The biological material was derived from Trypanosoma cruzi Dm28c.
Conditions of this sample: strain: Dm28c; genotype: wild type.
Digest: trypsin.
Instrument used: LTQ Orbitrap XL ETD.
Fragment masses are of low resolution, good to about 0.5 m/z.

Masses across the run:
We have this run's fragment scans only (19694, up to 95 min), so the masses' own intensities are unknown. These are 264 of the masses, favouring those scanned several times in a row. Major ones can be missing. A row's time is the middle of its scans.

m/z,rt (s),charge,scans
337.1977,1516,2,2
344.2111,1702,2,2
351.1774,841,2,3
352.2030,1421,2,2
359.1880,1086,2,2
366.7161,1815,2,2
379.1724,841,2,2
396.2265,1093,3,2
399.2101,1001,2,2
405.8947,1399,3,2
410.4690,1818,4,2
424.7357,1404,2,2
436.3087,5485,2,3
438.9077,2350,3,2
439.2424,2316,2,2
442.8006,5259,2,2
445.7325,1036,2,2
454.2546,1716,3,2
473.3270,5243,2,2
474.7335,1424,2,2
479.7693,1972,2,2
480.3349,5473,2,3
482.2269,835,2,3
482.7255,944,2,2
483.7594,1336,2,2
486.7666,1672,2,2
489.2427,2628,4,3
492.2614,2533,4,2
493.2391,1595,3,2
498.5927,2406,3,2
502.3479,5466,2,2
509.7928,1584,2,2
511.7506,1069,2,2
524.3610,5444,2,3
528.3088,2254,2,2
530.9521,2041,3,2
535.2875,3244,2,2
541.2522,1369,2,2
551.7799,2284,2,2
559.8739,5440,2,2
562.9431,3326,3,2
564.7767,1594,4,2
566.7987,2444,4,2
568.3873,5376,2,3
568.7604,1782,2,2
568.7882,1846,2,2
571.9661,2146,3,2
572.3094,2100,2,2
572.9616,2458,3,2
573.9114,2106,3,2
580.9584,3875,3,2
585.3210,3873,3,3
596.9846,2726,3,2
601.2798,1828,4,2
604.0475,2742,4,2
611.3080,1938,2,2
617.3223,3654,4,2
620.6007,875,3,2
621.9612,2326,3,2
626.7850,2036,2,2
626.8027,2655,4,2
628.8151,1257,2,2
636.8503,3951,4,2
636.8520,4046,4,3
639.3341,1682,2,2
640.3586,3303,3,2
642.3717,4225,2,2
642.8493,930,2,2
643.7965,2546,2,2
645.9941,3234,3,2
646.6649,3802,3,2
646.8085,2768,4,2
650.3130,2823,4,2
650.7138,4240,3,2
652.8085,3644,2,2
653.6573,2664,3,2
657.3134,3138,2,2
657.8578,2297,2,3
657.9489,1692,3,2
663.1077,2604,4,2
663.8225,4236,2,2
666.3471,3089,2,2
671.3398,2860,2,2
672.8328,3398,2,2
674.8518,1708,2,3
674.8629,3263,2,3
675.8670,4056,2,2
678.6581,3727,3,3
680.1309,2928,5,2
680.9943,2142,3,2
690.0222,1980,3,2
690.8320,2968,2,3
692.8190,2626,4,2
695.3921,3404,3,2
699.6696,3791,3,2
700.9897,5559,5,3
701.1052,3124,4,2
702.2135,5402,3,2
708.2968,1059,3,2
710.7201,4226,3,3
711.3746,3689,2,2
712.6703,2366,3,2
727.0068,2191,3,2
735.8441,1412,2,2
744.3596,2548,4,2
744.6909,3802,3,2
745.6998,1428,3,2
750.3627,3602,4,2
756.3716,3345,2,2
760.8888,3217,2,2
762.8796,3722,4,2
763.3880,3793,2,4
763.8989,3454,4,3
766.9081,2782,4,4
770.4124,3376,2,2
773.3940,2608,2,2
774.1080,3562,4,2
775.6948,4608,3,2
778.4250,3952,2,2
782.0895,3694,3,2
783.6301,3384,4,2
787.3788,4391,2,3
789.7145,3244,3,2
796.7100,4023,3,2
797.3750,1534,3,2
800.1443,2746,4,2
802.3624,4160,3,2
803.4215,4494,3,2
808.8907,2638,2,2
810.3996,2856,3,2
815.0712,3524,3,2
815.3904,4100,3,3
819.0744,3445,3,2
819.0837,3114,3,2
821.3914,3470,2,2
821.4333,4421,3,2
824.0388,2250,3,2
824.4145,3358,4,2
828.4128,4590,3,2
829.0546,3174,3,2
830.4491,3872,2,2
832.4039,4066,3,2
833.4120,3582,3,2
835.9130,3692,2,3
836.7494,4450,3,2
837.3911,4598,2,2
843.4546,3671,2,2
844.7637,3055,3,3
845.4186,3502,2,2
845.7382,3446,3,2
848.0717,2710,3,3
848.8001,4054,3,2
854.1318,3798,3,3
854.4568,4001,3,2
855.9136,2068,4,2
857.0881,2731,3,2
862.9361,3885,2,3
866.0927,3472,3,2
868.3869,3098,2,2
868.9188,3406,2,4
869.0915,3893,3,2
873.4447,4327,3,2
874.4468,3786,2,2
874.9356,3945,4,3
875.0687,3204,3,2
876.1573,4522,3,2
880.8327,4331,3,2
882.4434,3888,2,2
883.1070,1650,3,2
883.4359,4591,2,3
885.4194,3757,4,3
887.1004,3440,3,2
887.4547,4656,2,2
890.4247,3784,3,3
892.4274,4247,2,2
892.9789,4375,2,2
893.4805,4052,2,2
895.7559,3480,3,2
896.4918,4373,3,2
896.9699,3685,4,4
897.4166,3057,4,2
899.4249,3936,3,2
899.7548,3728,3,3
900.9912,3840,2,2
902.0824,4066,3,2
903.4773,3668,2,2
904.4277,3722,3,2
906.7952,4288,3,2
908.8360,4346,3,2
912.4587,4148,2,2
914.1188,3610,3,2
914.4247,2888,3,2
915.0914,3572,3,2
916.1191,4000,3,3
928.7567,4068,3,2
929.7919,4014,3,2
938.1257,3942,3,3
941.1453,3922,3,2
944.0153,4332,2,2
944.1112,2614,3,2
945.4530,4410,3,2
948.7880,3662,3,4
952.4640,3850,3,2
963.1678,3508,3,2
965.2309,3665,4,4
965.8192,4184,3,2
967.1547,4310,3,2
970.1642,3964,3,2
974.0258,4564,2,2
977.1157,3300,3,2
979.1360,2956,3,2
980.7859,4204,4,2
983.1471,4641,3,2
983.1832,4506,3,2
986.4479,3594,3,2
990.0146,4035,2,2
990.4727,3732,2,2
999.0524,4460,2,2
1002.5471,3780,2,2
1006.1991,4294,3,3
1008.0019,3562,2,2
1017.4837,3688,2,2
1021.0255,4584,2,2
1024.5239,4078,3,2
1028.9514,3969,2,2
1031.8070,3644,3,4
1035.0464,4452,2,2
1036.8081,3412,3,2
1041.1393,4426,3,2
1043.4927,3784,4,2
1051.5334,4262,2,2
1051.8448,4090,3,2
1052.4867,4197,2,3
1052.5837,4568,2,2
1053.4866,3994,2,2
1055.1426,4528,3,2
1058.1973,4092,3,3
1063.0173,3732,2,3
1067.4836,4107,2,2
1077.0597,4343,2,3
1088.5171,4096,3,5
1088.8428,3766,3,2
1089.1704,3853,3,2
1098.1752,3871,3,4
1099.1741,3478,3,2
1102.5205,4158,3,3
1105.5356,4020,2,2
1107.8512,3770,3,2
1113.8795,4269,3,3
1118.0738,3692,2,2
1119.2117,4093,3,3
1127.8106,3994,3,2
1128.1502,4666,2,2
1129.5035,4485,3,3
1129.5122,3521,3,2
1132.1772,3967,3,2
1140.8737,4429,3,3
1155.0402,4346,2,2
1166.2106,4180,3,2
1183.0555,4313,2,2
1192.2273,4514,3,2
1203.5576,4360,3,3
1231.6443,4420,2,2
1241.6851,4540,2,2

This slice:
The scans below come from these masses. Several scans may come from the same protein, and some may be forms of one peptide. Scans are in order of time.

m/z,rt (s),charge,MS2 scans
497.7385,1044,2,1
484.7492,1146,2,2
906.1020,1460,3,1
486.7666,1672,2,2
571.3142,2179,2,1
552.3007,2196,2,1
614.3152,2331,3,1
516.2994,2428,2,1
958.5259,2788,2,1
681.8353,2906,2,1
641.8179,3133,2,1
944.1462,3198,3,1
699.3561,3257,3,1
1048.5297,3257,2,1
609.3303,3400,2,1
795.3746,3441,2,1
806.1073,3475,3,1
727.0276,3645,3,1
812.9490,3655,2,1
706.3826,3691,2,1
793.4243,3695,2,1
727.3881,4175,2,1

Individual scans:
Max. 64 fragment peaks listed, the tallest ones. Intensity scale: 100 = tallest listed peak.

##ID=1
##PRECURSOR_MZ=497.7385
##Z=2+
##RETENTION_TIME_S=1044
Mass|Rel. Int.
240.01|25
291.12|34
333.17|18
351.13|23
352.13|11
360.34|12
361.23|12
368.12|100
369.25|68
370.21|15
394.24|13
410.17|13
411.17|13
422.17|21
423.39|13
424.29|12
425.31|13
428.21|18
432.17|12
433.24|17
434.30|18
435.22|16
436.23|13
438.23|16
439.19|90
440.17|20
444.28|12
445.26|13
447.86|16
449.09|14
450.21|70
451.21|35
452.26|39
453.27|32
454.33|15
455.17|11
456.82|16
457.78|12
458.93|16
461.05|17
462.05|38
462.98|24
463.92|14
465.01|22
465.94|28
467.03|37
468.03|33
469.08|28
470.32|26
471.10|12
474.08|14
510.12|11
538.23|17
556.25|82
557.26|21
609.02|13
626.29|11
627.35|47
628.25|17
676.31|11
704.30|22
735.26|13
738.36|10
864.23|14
Fragment assignments: [(368.12, "b3"), (439.19, "b4"), (556.25, "y6"), (627.35, "y7"), (291.12, "y3"), (240.01, "b2"), (351.13, "b3-NH3"), (704.30, "b7"), (557.26, "y6 13C"), (422.17, "b4-NH3"), (440.17, "b4 13C"), (428.21, "y4"), (538.23, "y6-H2O"), (628.25, "y7 13C"), (411.17, "a4 or y4-NH3"), (410.17, "y4-H2O"), (510.12, "b5"), (738.36, "y8-NH3")]
Ranking:
#1 (pyro)-QQQAAGHGSK (prob. 0.99)
Source protein: RNA-binding protein (TCDM_00524, V5BSB1)

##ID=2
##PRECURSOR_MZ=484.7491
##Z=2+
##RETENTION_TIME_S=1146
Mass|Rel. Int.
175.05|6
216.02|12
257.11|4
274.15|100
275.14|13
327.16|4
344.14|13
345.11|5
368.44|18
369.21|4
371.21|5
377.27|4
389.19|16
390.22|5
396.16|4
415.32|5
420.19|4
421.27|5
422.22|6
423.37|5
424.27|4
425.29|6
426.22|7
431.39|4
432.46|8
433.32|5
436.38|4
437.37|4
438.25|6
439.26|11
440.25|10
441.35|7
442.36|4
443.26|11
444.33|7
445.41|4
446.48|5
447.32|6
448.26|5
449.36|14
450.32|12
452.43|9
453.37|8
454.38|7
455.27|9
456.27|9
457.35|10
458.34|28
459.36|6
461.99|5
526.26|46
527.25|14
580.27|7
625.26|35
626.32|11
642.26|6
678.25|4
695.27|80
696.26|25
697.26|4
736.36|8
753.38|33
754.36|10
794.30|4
Fragment assignments: [(274.15, "y2"), (695.27, "b6"), (526.26, "y4"), (625.26, "y5"), (753.38, "y6"), (696.26, "b6 13C"), (389.19, "y3"), (527.25, "y4 13C"), (344.14, "b3"), (216.02, "b2"), (626.32, "y5 13C"), (443.26, "b4"), (754.36, "y6 13C"), (736.36, "y6-NH3"), (580.27, "b5"), (426.22, "b4-NH3"), (175.05, "y1"), (425.29, "b4-H2O"), (390.22, "y3 13C"), (371.21, "y3-H2O"), (794.30, "b7"), (678.25, "b6-NH3"), (257.11, "y2-NH3"), (327.16, "b3-NH3")]
Ranking:
#1 SQQVHDVR (prob. 0.99)
Source protein: Large ribosomal subunit protein uL10 (P26796)

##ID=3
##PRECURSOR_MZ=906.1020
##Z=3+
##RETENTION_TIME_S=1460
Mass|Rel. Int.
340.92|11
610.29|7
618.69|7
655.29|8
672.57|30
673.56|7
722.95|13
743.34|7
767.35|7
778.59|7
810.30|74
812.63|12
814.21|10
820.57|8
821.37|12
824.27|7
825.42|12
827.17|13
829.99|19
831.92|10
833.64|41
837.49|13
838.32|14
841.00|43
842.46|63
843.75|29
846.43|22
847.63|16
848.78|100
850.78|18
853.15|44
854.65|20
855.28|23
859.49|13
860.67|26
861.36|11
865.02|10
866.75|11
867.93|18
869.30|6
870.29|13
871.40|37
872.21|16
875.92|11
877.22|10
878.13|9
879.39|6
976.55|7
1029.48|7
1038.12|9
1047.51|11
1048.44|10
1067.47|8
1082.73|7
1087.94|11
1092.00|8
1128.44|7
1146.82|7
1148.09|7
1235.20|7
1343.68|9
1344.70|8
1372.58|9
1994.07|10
Fragment assignments: [(871.40, "b8"), (672.57, "y12++"), (872.21, "b8 13C"), (722.95, "y13++"), (870.29, "b18++"), (821.37, "y16-H2O++"), (1047.51, "y9"), (861.36, "b18-H2O++"), (1343.68, "y12"), (1372.58, "b14"), (1344.70, "y12 13C"), (824.27, "b24+++"), (1029.48, "y9-H2O"), (743.34, "b7"), (976.55, "y8"), (1128.44, "b22++")]
Ranking:
#1 KGSNNNQQANSGATPAQAEEKETNVK isolated at M+1 (prob. 0.90)
Source protein: RNA-binding protein (TCDM_00524, V5BSB1)

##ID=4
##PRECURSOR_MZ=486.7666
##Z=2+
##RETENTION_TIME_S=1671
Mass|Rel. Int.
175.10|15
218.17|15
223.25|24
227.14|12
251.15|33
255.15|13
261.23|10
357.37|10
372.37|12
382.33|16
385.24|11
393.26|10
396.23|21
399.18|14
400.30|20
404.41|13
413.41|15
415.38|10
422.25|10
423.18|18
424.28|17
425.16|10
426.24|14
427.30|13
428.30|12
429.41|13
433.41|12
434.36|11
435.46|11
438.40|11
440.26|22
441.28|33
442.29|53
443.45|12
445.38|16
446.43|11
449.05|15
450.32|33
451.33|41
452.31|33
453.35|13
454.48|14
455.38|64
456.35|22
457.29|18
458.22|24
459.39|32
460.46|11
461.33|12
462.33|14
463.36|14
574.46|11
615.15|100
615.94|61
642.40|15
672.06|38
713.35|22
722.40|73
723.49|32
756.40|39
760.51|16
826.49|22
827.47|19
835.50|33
Fragment assignments: [(722.40, "y6"), (835.50, "y7"), (251.15, "b2"), (723.49, "y6 13C"), (223.25, "a2 or y4++"), (713.35, "b6"), (826.49, "b7"), (396.23, "b3-H2O"), (445.38, "y4"), (642.40, "b5")]
Ranking:
#1 HLYNNAIK (prob. 0.98)
Source protein: RNA-binding protein (TCDM_00524, V5BSB1)

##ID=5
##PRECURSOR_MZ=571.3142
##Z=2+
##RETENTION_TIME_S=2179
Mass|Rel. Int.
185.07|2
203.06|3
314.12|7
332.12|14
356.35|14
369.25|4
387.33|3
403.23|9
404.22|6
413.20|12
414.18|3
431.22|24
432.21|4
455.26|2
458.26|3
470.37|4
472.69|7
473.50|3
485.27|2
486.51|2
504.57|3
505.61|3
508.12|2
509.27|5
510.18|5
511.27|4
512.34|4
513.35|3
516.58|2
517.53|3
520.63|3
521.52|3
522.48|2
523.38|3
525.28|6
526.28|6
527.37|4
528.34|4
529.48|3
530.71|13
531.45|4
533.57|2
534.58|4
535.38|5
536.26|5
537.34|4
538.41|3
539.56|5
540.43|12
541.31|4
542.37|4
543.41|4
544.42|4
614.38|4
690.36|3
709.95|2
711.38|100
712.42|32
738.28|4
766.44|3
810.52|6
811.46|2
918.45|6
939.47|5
Fragment assignments: [(711.38, "y6"), (712.42, "y6 13C"), (431.22, "b4"), (332.12, "b3"), (356.35, "y6++"), (413.20, "b4-H2O"), (403.23, "a4"), (314.12, "b3-H2O"), (404.22, "y3"), (810.52, "y7"), (432.21, "b4 13C"), (528.34, "b5"), (614.38, "y5"), (203.06, "b2"), (185.07, "b2-H2O")]
Ranking:
#1 TTEVPPITQR (prob. 0.99)
Source protein: RNA-binding protein (TCDM_00524, V5BSB1)

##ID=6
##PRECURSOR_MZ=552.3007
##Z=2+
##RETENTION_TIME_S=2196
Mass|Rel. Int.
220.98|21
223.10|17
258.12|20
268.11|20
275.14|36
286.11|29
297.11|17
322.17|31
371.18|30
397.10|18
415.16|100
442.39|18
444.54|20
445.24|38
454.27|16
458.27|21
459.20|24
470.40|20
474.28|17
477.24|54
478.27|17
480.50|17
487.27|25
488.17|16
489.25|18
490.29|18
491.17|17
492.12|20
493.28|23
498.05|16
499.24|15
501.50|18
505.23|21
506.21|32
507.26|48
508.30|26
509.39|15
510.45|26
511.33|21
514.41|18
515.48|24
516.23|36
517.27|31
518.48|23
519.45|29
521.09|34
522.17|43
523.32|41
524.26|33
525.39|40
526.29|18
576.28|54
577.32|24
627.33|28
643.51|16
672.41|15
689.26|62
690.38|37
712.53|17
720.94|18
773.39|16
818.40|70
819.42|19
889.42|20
Fragment assignments: [(415.16, "b4"), (818.40, "y7"), (689.26, "y6"), (576.28, "y5"), (477.24, "y4"), (275.14, "y2"), (286.11, "b3"), (627.33, "b6"), (459.20, "y4-H2O or y8++"), (577.32, "y5 13C"), (258.12, "a3 or y2-NH3"), (268.11, "b3-H2O"), (819.42, "y7 13C"), (397.10, "b4-H2O"), (478.27, "y4 13C"), (672.41, "y6-NH3")]
Ranking:
#1 GT(fo)VEIVSDKK (prob. 0.65)
#2 (fo)-GTVEIVSDKK (prob. 0.15)
#3 something unlisted (prob. 0.20)
Same sequence; the site is what is uncertain.
Source protein: Large ribosomal subunit protein uL10 (P26796)

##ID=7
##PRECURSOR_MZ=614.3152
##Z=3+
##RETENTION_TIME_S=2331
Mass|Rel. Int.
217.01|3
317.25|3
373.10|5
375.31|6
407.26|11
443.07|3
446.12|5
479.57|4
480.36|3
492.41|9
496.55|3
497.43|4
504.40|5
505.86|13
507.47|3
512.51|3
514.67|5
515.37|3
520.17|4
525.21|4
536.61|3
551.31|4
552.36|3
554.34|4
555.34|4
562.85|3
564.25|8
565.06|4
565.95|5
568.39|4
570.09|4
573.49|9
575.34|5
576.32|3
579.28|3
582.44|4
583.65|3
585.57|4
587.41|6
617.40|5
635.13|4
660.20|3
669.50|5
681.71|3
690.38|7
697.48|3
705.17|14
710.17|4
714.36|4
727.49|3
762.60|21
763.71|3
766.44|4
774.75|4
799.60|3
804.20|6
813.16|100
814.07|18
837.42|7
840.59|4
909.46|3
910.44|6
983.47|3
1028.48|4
Fragment assignments: [(813.16, "y15++"), (762.60, "y14++"), (705.17, "y13++"), (505.86, "b10-H2O++"), (407.26, "y7++"), (617.40, "y5"), (1028.48, "b10"), (507.47, "y9++")]
Ranking:
#1 SETDARPAEAPVLVEEK (prob. 0.99)
Source protein: RNA-binding protein (TCDM_00524, V5BSB1)

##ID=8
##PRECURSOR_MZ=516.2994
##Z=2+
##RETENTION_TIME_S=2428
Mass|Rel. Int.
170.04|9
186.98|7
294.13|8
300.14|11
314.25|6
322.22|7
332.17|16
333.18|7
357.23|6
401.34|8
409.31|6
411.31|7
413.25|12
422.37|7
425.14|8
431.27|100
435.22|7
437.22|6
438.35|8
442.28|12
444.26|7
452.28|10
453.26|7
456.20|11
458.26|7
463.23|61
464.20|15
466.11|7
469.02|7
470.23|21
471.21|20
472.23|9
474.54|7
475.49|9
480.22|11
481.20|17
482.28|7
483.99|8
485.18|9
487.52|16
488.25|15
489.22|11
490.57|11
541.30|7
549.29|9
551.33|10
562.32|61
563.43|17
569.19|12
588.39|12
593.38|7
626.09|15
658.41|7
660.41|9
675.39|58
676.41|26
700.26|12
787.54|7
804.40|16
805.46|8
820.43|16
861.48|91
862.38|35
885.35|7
Fragment assignments: [(431.27, "y8++"), (861.48, "y8"), (463.23, "y4"), (562.32, "y5"), (675.39, "y6"), (862.38, "y8 13C"), (676.41, "y6 13C"), (470.23, "b5"), (563.43, "y5 13C"), (332.17, "y3"), (804.40, "y7"), (464.20, "y4 13C"), (569.19, "b6"), (442.28, "a5"), (700.26, "b7"), (551.33, "b6-H2O"), (452.28, "b5-H2O"), (805.46, "y7 13C"), (541.30, "a6"), (885.35, "b9"), (658.41, "y6-NH3"), (357.23, "b4"), (314.25, "y3-H2O")]
Ranking:
#1 GLGELVMGKK (prob. 0.99)
Source protein: Large ribosomal subunit protein uL10 (P26796)

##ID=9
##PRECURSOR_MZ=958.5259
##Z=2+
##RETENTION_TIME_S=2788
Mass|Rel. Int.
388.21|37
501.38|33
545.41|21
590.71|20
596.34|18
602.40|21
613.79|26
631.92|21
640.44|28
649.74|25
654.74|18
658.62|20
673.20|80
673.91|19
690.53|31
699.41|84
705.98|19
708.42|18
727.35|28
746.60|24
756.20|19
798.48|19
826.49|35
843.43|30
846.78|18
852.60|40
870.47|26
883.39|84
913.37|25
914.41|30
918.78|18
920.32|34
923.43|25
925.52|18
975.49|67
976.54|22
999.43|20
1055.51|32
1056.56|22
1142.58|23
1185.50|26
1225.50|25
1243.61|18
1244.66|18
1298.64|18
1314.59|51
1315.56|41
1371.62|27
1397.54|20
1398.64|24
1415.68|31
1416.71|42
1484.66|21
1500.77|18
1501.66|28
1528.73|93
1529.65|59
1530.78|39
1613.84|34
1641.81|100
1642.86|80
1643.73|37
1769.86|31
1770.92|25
Fragment assignments: [(1641.81, "b16"), (1528.73, "b15"), (1642.86, "b16 13C"), (673.20, "y12++ or y6"), (975.49, "y9"), (1529.65, "b15 13C"), (1314.59, "b13"), (1315.56, "b13 13C"), (852.60, "y16++"), (388.21, "y3"), (826.49, "b8"), (501.38, "y4"), (1055.51, "b10"), (1769.86, "b17"), (1415.68, "b14"), (843.43, "y8-H2O or y16-H2O++"), (727.35, "b7"), (1770.92, "b17 13C"), (1225.50, "b12-H2O"), (923.43, "b9-H2O"), (1398.64, "b14-NH3"), (1142.58, "b11"), (1056.56, "b10 13C"), (976.54, "y9 13C"), (602.40, "y5"), (798.48, "a8"), (708.42, "b14++"), (1500.77, "a15 or y14-NH3"), (1243.61, "b12")]
Ranking:
#1 VLSVGDRVDNSTATLLQK (prob. 0.99)
Source protein: Large ribosomal subunit protein uL10 (P26796)

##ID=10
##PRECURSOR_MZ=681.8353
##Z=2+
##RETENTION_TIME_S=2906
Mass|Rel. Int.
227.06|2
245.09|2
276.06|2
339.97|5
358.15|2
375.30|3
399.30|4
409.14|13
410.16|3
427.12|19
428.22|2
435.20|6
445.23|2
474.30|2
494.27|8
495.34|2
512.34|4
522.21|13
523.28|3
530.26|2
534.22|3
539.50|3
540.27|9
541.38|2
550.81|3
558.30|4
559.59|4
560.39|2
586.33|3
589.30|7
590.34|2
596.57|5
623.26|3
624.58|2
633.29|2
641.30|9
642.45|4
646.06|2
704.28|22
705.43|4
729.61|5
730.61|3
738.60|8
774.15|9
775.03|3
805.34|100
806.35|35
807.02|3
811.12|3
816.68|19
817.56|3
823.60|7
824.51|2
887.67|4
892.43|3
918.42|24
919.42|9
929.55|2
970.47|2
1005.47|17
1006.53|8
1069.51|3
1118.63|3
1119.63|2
Fragment assignments: [(805.34, "y7"), (806.35, "y7 13C"), (918.42, "y8"), (704.28, "y6"), (427.12, "b4-H2O"), (1005.47, "y9"), (919.42, "y8 13C"), (540.27, "b5-H2O"), (641.30, "b6-H2O"), (1006.53, "y9 13C"), (494.27, "y9-H2O++"), (589.30, "y5"), (642.45, "b6-H2O 13C"), (558.30, "b5"), (705.43, "y6 13C"), (1118.63, "y10"), (375.30, "y3"), (1069.51, "b10-H2O"), (530.26, "a5"), (474.30, "y4"), (428.22, "b4-H2O 13C"), (445.23, "b4"), (590.34, "y5 13C"), (245.09, "b2"), (541.38, "b5-H2O 13C"), (227.06, "b2-H2O"), (970.47, "b9-H2O"), (276.06, "y2"), (1119.63, "y10 13C")]
Ranking:
#1 EDLSITDDVVEK (prob. 0.99)
Source protein: Large ribosomal subunit protein uL10 (P26796)

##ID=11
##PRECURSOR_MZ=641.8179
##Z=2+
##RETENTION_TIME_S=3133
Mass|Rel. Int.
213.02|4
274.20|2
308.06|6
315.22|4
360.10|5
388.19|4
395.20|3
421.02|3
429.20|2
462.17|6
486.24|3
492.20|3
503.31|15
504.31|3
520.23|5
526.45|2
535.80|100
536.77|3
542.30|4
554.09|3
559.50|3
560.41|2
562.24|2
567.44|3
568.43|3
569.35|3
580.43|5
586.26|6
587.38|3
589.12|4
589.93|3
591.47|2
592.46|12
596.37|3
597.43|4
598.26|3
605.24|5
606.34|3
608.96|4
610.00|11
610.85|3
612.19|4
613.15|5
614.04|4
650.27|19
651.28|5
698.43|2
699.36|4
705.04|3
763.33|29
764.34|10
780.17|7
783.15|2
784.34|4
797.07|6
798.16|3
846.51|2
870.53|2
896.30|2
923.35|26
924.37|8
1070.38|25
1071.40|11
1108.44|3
Fragment assignments: [(535.80, "y8++"), (763.33, "y6"), (923.35, "y7"), (1070.38, "y8"), (650.27, "y5"), (503.31, "y4"), (592.46, "y9++"), (1071.40, "y8 13C"), (764.34, "y6 13C"), (924.37, "y7 13C"), (462.17, "y7++"), (360.10, "b3"), (520.23, "b4"), (651.28, "y5 13C"), (388.19, "y3"), (1108.44, "b9"), (504.31, "y4 13C"), (486.24, "y4-NH3"), (492.20, "a4"), (274.20, "y2")]
Ranking:
#1 VLFC(cam)LM(ox)DNVR (prob. 0.99)
Source protein: Large ribosomal subunit protein uL10 (P26796)

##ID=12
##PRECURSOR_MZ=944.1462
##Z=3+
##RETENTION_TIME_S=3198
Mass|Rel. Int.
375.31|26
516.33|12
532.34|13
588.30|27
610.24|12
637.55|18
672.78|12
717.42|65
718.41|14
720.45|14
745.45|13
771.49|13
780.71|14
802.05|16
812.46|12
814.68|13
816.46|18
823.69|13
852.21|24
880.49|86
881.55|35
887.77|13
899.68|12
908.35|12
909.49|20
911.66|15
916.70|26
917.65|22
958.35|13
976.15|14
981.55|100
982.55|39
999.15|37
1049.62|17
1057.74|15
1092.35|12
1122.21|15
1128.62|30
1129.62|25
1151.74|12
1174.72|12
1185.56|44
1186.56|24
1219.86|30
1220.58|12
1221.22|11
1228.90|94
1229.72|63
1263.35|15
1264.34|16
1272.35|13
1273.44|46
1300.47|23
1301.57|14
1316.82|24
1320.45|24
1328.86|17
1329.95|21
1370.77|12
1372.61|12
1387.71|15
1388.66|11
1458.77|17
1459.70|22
Fragment assignments: [(981.55, "y8"), (1228.90, "b23++"), (880.49, "y7"), (717.42, "y6"), (1273.44, "y23++"), (1185.56, "y10"), (982.55, "y8 13C"), (999.15, "y18++"), (881.55, "y7 13C"), (1219.86, "b23-H2O++"), (1128.62, "y9"), (588.30, "y5"), (375.31, "y3"), (916.70, "b18-H2O++"), (1129.62, "y9 13C"), (852.21, "b17++"), (1186.56, "y10 13C"), (1316.82, "y24++"), (816.46, "b8-H2O"), (637.55, "b12++"), (1328.86, "b25++"), (1458.77, "y13"), (1049.62, "a10"), (1263.35, "b24-H2O++"), (1057.74, "b20++"), (1122.21, "b21++"), (1387.71, "y12"), (976.15, "b19++"), (814.68, "b16-H2O++"), (823.69, "b16++"), (1272.35, "b24++"), (1092.35, "y20++"), (1174.72, "b11"), (1388.66, "y12 13C")]
Ranking:
#1 VVSQYASVKDPVVASDGFTYENVSIR (prob. 0.99)
Source protein: RNA-binding protein (TCDM_00524, V5BSB1)

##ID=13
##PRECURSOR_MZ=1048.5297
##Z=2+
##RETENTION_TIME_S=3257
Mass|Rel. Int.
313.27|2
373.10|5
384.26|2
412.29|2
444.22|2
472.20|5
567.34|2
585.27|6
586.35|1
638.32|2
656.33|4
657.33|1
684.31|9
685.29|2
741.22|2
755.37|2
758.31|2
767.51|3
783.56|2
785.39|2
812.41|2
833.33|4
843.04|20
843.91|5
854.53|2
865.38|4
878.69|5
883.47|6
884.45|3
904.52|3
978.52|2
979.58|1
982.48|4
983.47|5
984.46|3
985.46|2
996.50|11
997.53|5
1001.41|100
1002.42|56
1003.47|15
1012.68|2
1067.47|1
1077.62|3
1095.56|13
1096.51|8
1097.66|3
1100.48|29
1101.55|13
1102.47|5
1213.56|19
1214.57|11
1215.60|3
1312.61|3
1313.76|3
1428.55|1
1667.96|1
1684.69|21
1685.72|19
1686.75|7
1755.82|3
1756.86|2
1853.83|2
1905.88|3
Fragment assignments: [(1001.41, "y10"), (1002.42, "y10 13C"), (1100.48, "y11"), (1684.69, "y16"), (843.04, "y16++"), (1685.72, "y16 13C"), (1213.56, "y12"), (1095.56, "b11"), (1101.55, "y11 13C"), (1214.57, "y12 13C"), (996.50, "b10"), (1096.51, "b11 13C"), (883.47, "b9"), (997.53, "b10 13C"), (983.47, "y10-H2O"), (373.10, "y3"), (833.33, "y8"), (865.38, "b9-H2O"), (1755.82, "y17"), (1312.61, "y13"), (1077.62, "b11-H2O"), (1313.76, "y13 13C"), (904.52, "y9"), (884.45, "b9 13C"), (313.27, "a4"), (1756.86, "y17 13C"), (758.31, "y7-H2O")]
Ranking:
#1 VGAIAPC(cam)DVIVPAGNTGMEPK (prob. 0.90)
Source protein: Large ribosomal subunit protein uL10 (P26796)

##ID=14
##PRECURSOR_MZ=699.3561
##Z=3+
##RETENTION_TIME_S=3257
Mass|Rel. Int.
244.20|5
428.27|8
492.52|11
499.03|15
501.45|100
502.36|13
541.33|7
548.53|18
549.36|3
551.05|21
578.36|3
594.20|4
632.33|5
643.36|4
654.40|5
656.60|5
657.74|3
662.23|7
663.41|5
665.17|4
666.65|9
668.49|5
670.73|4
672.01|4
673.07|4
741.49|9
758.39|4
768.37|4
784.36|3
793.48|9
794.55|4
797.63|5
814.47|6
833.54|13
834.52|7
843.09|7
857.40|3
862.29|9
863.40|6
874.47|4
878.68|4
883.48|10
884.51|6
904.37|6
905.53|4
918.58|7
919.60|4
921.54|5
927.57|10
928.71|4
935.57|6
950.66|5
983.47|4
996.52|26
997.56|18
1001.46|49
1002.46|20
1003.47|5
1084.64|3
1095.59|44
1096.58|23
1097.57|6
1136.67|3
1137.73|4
The same neutral mass as scan 13, at another charge and at about the same time. The peaks in common include scan 13's b9, b10, b11, y8, y9, y10 and y16++.
Fragment assignments: [(501.45, "y10++"), (1001.46, "y10"), (1095.59, "b11"), (996.52, "b10"), (1096.58, "b11 13C"), (551.05, "y11++"), (1002.46, "y10 13C"), (997.56, "b10 13C"), (548.53, "b11++"), (499.03, "b10++"), (833.54, "y8"), (883.48, "b9"), (862.29, "b18++"), (834.52, "y8 13C"), (843.09, "y16++"), (662.23, "y6"), (884.51, "b9 13C"), (904.37, "y9"), (632.33, "b13++"), (244.20, "y2"), (983.47, "y10-H2O"), (758.39, "y7-H2O"), (768.37, "b16++"), (905.53, "y9 13C"), (784.36, "b8")]
Ranking:
#1 VGAIAPC(cam)DVIVPAGNTGMEPK (prob. 0.99)
Source protein: Large ribosomal subunit protein uL10 (P26796)

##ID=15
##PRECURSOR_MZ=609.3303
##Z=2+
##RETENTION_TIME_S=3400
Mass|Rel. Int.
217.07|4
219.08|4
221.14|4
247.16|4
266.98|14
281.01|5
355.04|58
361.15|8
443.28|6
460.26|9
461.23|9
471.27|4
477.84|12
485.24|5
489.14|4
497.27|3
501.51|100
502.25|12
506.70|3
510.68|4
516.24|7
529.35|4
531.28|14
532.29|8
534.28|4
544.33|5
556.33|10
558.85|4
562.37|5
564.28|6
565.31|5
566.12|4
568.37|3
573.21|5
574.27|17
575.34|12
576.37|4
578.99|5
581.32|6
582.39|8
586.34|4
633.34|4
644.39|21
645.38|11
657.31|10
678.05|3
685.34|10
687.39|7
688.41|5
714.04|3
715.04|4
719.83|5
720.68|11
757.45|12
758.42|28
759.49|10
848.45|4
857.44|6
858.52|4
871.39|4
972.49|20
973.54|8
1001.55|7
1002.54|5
Fragment assignments: [(501.51, "y9++"), (758.42, "b7"), (644.39, "y6"), (574.27, "b5"), (531.28, "y5"), (757.45, "y7"), (645.38, "y6 13C"), (759.49, "b7 13C"), (556.33, "b5-H2O"), (460.26, "y4"), (461.23, "b4"), (361.15, "y3"), (1001.55, "y9"), (687.39, "b6"), (857.44, "b8"), (1002.54, "y9 13C"), (558.85, "y10++"), (217.07, "b2")]
Ranking:
#1 TDPFIIAVGER (prob. 0.99)
Source protein: Uncharacterized protein (TCDM_05804, V5AXZ0)

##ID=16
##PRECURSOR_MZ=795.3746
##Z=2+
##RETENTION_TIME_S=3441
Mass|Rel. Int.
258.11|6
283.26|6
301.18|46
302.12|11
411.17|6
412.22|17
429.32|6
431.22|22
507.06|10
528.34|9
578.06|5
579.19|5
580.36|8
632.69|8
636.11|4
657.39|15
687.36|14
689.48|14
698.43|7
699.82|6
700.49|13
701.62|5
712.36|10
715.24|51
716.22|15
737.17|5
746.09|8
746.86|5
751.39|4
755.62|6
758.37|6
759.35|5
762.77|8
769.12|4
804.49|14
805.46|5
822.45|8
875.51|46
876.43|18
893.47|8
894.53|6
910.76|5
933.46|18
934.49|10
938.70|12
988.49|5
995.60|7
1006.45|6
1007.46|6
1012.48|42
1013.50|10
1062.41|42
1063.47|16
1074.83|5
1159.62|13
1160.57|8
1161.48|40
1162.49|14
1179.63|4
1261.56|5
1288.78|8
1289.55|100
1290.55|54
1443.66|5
Fragment assignments: [(1289.55, "b10"), (1290.55, "b10 13C"), (715.24, "b5"), (301.18, "y3"), (875.51, "y8"), (1062.41, "b8"), (1012.48, "y9"), (1161.48, "b9"), (431.22, "b3"), (876.43, "y8 13C"), (933.46, "b7"), (412.22, "y4-NH3"), (1063.47, "b8 13C"), (716.22, "b5 13C"), (657.39, "y6"), (1162.49, "b9 13C"), (804.49, "y7"), (687.36, "a5"), (1159.62, "y10"), (302.12, "b2"), (507.06, "y9++"), (934.49, "b7 13C"), (1013.50, "y9 13C"), (528.34, "y5"), (1288.78, "y11"), (1160.57, "y10 13C"), (580.36, "y10++"), (995.60, "y9-NH3"), (411.17, "y4-H2O"), (283.26, "y3-H2O"), (699.82, "y12-H2O++"), (758.37, "a6"), (429.32, "y4"), (1443.66, "b12"), (805.46, "y7 13C"), (1261.56, "a10")]
Ranking:
#1 (ac)-MQEFHAFEVQPGK (prob. 0.99)
Source protein: Nucleoplasmin-like domain-containing protein (C4B63_78g25, A0A2V2UVY3)

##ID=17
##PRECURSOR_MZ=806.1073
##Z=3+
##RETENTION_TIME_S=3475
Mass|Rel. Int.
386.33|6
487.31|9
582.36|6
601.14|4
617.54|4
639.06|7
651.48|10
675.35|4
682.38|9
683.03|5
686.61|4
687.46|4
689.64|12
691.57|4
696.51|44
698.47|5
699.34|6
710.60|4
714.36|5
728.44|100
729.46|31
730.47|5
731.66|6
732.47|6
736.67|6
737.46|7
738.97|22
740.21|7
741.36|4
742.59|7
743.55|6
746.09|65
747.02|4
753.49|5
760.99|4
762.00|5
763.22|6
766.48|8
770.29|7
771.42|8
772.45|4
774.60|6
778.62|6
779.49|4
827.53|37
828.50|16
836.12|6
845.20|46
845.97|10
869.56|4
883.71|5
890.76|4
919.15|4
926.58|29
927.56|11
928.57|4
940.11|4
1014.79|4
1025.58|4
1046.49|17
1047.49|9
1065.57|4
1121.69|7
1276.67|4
Fragment assignments: [(728.44, "y6"), (746.09, "b13++"), (845.20, "b15++"), (696.51, "b12++"), (827.53, "y7"), (729.46, "y6 13C"), (926.58, "y8"), (828.50, "y7 13C"), (1121.69, "b20++"), (639.06, "b11++"), (582.36, "b10++"), (1025.58, "y9"), (1014.79, "b18++"), (1276.67, "b11")]
Ranking:
#1 AYSQLTKEELLDVVVPNQTLR (prob. 0.90)
Source protein: RNA-binding protein (TCDM_00524, V5BSB1)

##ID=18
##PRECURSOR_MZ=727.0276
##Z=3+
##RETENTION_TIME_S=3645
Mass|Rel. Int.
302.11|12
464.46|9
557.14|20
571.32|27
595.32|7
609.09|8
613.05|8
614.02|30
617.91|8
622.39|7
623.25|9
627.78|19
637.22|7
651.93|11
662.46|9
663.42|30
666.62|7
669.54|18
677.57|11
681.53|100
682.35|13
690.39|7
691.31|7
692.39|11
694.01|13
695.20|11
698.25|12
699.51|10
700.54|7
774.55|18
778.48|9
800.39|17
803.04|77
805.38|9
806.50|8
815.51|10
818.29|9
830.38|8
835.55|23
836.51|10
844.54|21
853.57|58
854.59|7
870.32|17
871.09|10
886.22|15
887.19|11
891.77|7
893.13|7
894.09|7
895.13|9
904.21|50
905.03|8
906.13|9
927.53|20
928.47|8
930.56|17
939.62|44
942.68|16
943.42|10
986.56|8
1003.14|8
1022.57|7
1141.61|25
Fragment assignments: [(681.53, "y12++"), (803.04, "y15++"), (853.57, "y16++"), (904.21, "y17++"), (939.62, "y18++"), (557.14, "b5-H2O"), (927.53, "y8"), (669.54, "y19+++"), (774.55, "y14++"), (800.39, "b8-H2O"), (942.68, "b18-H2O++"), (302.11, "b2"), (818.29, "b8"), (464.46, "y8++"), (928.47, "y8 13C"), (830.38, "y7"), (617.91, "b12-H2O++"), (691.31, "a7"), (893.13, "b17-H2O++")]
Ranking:
#1 (ac)-MQATTGSVPEHAPPIWGVMK (prob. 0.90)
Source protein: RNA-binding protein (TCDM_00524, V5BSB1)

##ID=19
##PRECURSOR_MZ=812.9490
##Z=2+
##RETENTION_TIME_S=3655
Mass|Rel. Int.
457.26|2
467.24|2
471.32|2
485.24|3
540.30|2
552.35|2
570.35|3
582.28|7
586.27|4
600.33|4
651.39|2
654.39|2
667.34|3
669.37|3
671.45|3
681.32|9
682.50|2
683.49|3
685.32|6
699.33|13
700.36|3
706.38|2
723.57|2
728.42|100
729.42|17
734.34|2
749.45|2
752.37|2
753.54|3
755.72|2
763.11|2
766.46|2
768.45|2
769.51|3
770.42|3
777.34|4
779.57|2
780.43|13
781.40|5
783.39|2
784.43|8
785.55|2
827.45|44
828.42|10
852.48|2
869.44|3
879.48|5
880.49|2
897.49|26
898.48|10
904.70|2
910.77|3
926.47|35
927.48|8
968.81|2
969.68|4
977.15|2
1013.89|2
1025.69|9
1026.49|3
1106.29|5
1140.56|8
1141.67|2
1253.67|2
Compared with scan 17, the neutral mass is about 791.42 Da lighter. Shared peaks include scan 17's y6, y7, y8 and y9. Shifted by that mass: scan 17's b11 to 485.24 (b4 here).
Fragment assignments: [(728.42, "y6"), (827.45, "y7"), (926.47, "y8"), (897.49, "b8"), (729.42, "y6 13C"), (780.43, "b7-H2O"), (699.33, "b6"), (828.42, "y7 13C"), (898.48, "b8 13C"), (1025.69, "y9"), (681.32, "b6-H2O"), (1140.56, "y10"), (927.48, "y8 13C"), (582.28, "b5-H2O"), (879.48, "b8-H2O"), (781.40, "b7-H2O 13C"), (600.33, "b5"), (700.36, "b6 13C"), (671.45, "a6"), (869.44, "a8"), (485.24, "b4"), (1141.67, "y10 13C"), (1253.67, "y11"), (880.49, "b8-H2O 13C"), (682.50, "b6-H2O 13C"), (467.24, "b4-H2O")]
Ranking:
#1 EELLDVVVPNQTLR (prob. 0.99)
Source protein: RNA-binding protein (TCDM_00524, V5BSB1)

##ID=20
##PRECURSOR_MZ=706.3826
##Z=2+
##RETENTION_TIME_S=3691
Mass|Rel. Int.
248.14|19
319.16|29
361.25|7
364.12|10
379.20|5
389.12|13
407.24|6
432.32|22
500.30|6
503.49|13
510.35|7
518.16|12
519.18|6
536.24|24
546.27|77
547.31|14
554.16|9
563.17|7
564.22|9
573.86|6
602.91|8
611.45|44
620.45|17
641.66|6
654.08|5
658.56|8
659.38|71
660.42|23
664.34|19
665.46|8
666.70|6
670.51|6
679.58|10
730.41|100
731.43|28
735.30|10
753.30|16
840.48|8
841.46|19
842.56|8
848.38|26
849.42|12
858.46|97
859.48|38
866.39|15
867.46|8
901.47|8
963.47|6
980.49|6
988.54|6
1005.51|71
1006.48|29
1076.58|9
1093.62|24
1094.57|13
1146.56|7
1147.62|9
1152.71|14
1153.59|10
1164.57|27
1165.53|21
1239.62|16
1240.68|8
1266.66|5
Fragment assignments: [(730.41, "y7"), (858.46, "y8"), (546.27, "y5"), (1005.51, "y9"), (659.38, "y6"), (611.45, "y11-H2O++"), (859.48, "y8 13C"), (1006.48, "y9 13C"), (319.16, "y3"), (731.43, "y7 13C"), (1164.57, "b11"), (848.38, "b8-H2O"), (1093.62, "b10"), (536.24, "b5-H2O"), (660.42, "y6 13C"), (432.32, "y4"), (1165.53, "b11 13C"), (248.14, "y2"), (664.34, "b6-H2O"), (841.46, "y8-NH3"), (620.45, "y11++"), (1239.62, "y11"), (753.30, "b7"), (866.39, "b8"), (1152.71, "y10"), (547.31, "y5 13C"), (389.12, "b4-H2O"), (503.49, "y9++"), (1094.57, "b10 13C"), (735.30, "b7-H2O"), (1153.59, "y10 13C"), (1147.62, "b11-NH3"), (554.16, "b5"), (1076.58, "b10-NH3"), (867.46, "b8 13C"), (1240.68, "y11 13C"), (665.46, "b6-H2O 13C"), (842.56, "y8-NH3 13C"), (840.48, "y8-H2O"), (1146.56, "b11-H2O"), (980.49, "b9"), (988.54, "y9-NH3"), (407.24, "b4"), (963.47, "b9-NH3"), (379.20, "a4")]
Ranking:
#1 ATSFFQALNIATK (prob. 0.99)
Source protein: Large ribosomal subunit protein uL10 (P26796)

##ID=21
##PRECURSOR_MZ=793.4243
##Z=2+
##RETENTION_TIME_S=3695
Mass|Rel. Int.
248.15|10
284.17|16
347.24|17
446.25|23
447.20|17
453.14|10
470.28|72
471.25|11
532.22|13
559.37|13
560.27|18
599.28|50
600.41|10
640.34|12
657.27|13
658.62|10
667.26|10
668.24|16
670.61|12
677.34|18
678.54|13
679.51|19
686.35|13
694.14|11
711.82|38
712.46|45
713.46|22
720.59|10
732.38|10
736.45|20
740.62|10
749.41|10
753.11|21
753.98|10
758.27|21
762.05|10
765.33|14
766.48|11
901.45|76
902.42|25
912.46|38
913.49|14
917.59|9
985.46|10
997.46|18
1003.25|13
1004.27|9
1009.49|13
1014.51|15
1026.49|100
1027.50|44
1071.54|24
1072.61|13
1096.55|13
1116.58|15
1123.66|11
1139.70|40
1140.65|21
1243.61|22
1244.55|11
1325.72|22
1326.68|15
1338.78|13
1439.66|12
Fragment assignments: [(901.45, "y8"), (902.42, "y8 13C"), (1071.54, "y10"), (446.25, "y4"), (1243.61, "y12"), (679.51, "y13++"), (997.46, "y9-NH3"), (347.24, "y3"), (668.24, "b7-NH3"), (1014.51, "y9"), (1072.61, "y10 13C"), (1009.49, "b10-H2O"), (1338.78, "b13"), (559.37, "y5"), (1439.66, "b14"), (1244.55, "y12 13C"), (248.15, "y2"), (667.26, "b7-H2O")]
Ranking:
#1 DLNGDGINDIIVVTK (prob. 0.99)
Source protein: Uncharacterized protein (TCDM_05804, V5AXZ0)

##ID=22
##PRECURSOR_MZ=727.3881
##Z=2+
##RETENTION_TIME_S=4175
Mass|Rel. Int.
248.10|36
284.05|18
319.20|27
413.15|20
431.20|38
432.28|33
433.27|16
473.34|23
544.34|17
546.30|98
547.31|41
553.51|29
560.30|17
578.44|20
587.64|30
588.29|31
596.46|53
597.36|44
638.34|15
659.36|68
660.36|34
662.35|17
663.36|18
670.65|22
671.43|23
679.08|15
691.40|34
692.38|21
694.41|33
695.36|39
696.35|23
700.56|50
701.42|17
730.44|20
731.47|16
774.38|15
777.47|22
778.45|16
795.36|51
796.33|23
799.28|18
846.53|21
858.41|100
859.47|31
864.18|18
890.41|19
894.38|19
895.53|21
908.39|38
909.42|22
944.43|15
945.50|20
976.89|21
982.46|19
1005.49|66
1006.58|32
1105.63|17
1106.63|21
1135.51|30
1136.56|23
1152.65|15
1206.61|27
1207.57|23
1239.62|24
Relative to scan 20, the neutral mass is about 42.01 Da heavier. Recurring here: scan 20's y4, y5, y6, y7, y8, y9, y10 and y11. Moved by the same mass: scan 20's b7 to 795.36, b8 to 908.39, b10 to 1135.51, b11 to 1206.61.
Fragment assignments: [(858.41, "y8"), (546.30, "y5"), (659.36, "y6"), (1005.49, "y9"), (795.36, "b7"), (547.31, "y5 13C"), (908.39, "b8"), (431.20, "b4-H2O"), (248.10, "y2"), (660.36, "y6 13C"), (432.28, "y4"), (1006.58, "y9 13C"), (859.47, "y8 13C"), (1135.51, "b10"), (319.20, "y3"), (1206.61, "b11"), (1239.62, "y11"), (1136.56, "b10 13C"), (796.33, "b7 13C"), (1207.57, "b11 13C"), (909.42, "b8 13C"), (730.44, "y7"), (890.41, "b8-H2O"), (284.05, "b3-H2O"), (1152.65, "y10")]
Ranking:
#1 (ac)-ATSFFQALNIATK (prob. 0.85)
#2 something unlisted (prob. 0.15)
Source protein: Large ribosomal subunit protein uL10 (P26796)

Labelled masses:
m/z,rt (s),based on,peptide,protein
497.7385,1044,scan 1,(pyro)-QQQAAGHGSK,RNA-binding protein (V5BSB1)
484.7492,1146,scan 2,SQQVHDVR,Large ribosomal subunit protein uL10 (P26796)
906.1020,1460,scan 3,KGSNNNQQANSGATPAQAEEKETNVK isolated at M+1,RNA-binding protein (V5BSB1)
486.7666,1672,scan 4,HLYNNAIK,RNA-binding protein (V5BSB1)
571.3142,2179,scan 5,TTEVPPITQR,RNA-binding protein (V5BSB1)
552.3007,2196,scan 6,GT(fo)VEIVSDKK (site uncertain),Large ribosomal subunit protein uL10 (P26796)
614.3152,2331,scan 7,SETDARPAEAPVLVEEK,RNA-binding protein (V5BSB1)
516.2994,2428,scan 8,GLGELVMGKK,Large ribosomal subunit protein uL10 (P26796)
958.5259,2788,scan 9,VLSVGDRVDNSTATLLQK,Large ribosomal subunit protein uL10 (P26796)
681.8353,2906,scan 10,EDLSITDDVVEK,Large ribosomal subunit protein uL10 (P26796)
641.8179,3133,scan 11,VLFC(cam)LM(ox)DNVR,Large ribosomal subunit protein uL10 (P26796)
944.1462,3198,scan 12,VVSQYASVKDPVVASDGFTYENVSIR,RNA-binding protein (V5BSB1)
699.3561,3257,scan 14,VGAIAPC(cam)DVIVPAGNTGMEPK,Large ribosomal subunit protein uL10 (P26796)
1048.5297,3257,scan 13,VGAIAPC(cam)DVIVPAGNTGMEPK,Large ribosomal subunit protein uL10 (P26796)
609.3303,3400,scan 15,TDPFIIAVGER,Uncharacterized protein (V5AXZ0)
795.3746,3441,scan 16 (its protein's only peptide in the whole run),(ac)-MQEFHAFEVQPGK,Nucleoplasmin-like domain-containing protein (A0A2V2UVY3) (rests on one peptide)
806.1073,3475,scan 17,AYSQLTKEELLDVVVPNQTLR,RNA-binding protein (V5BSB1)
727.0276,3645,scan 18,(ac)-MQATTGSVPEHAPPIWGVMK,RNA-binding protein (V5BSB1)
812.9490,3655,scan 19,EELLDVVVPNQTLR,RNA-binding protein (V5BSB1)
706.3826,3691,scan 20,ATSFFQALNIATK,Large ribosomal subunit protein uL10 (P26796)
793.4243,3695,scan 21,DLNGDGINDIIVVTK,Uncharacterized protein (V5AXZ0)
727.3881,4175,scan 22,(ac)-ATSFFQALNIATK,Large ribosomal subunit protein uL10 (P26796)

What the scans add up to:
- Scans 1, 3, 4, 5, 7, 12, 17, 18 and 19: 9 peptides of RNA-binding protein (TCDM_00524, V5BSB1). These scans cover residues 57-76, 108-115, 137-162, 175-195, 206-215, 324-333, 395-420 and 462-478 of its 480 residues.
- Scans 2, 6, 8, 9, 10, 11, 13, 14, 20 and 22: 8 peptides of Large ribosomal subunit protein uL10 (P26796). These scans cover residues 25-42, 47-56, 120-153, 157-184 and 209-220 of its 323 residues.
- Scans 15 and 21: 2 peptides of Uncharacterized protein (TCDM_05804, V5AXZ0). These scans cover residues 589-599 and 629-643 of its 711 residues.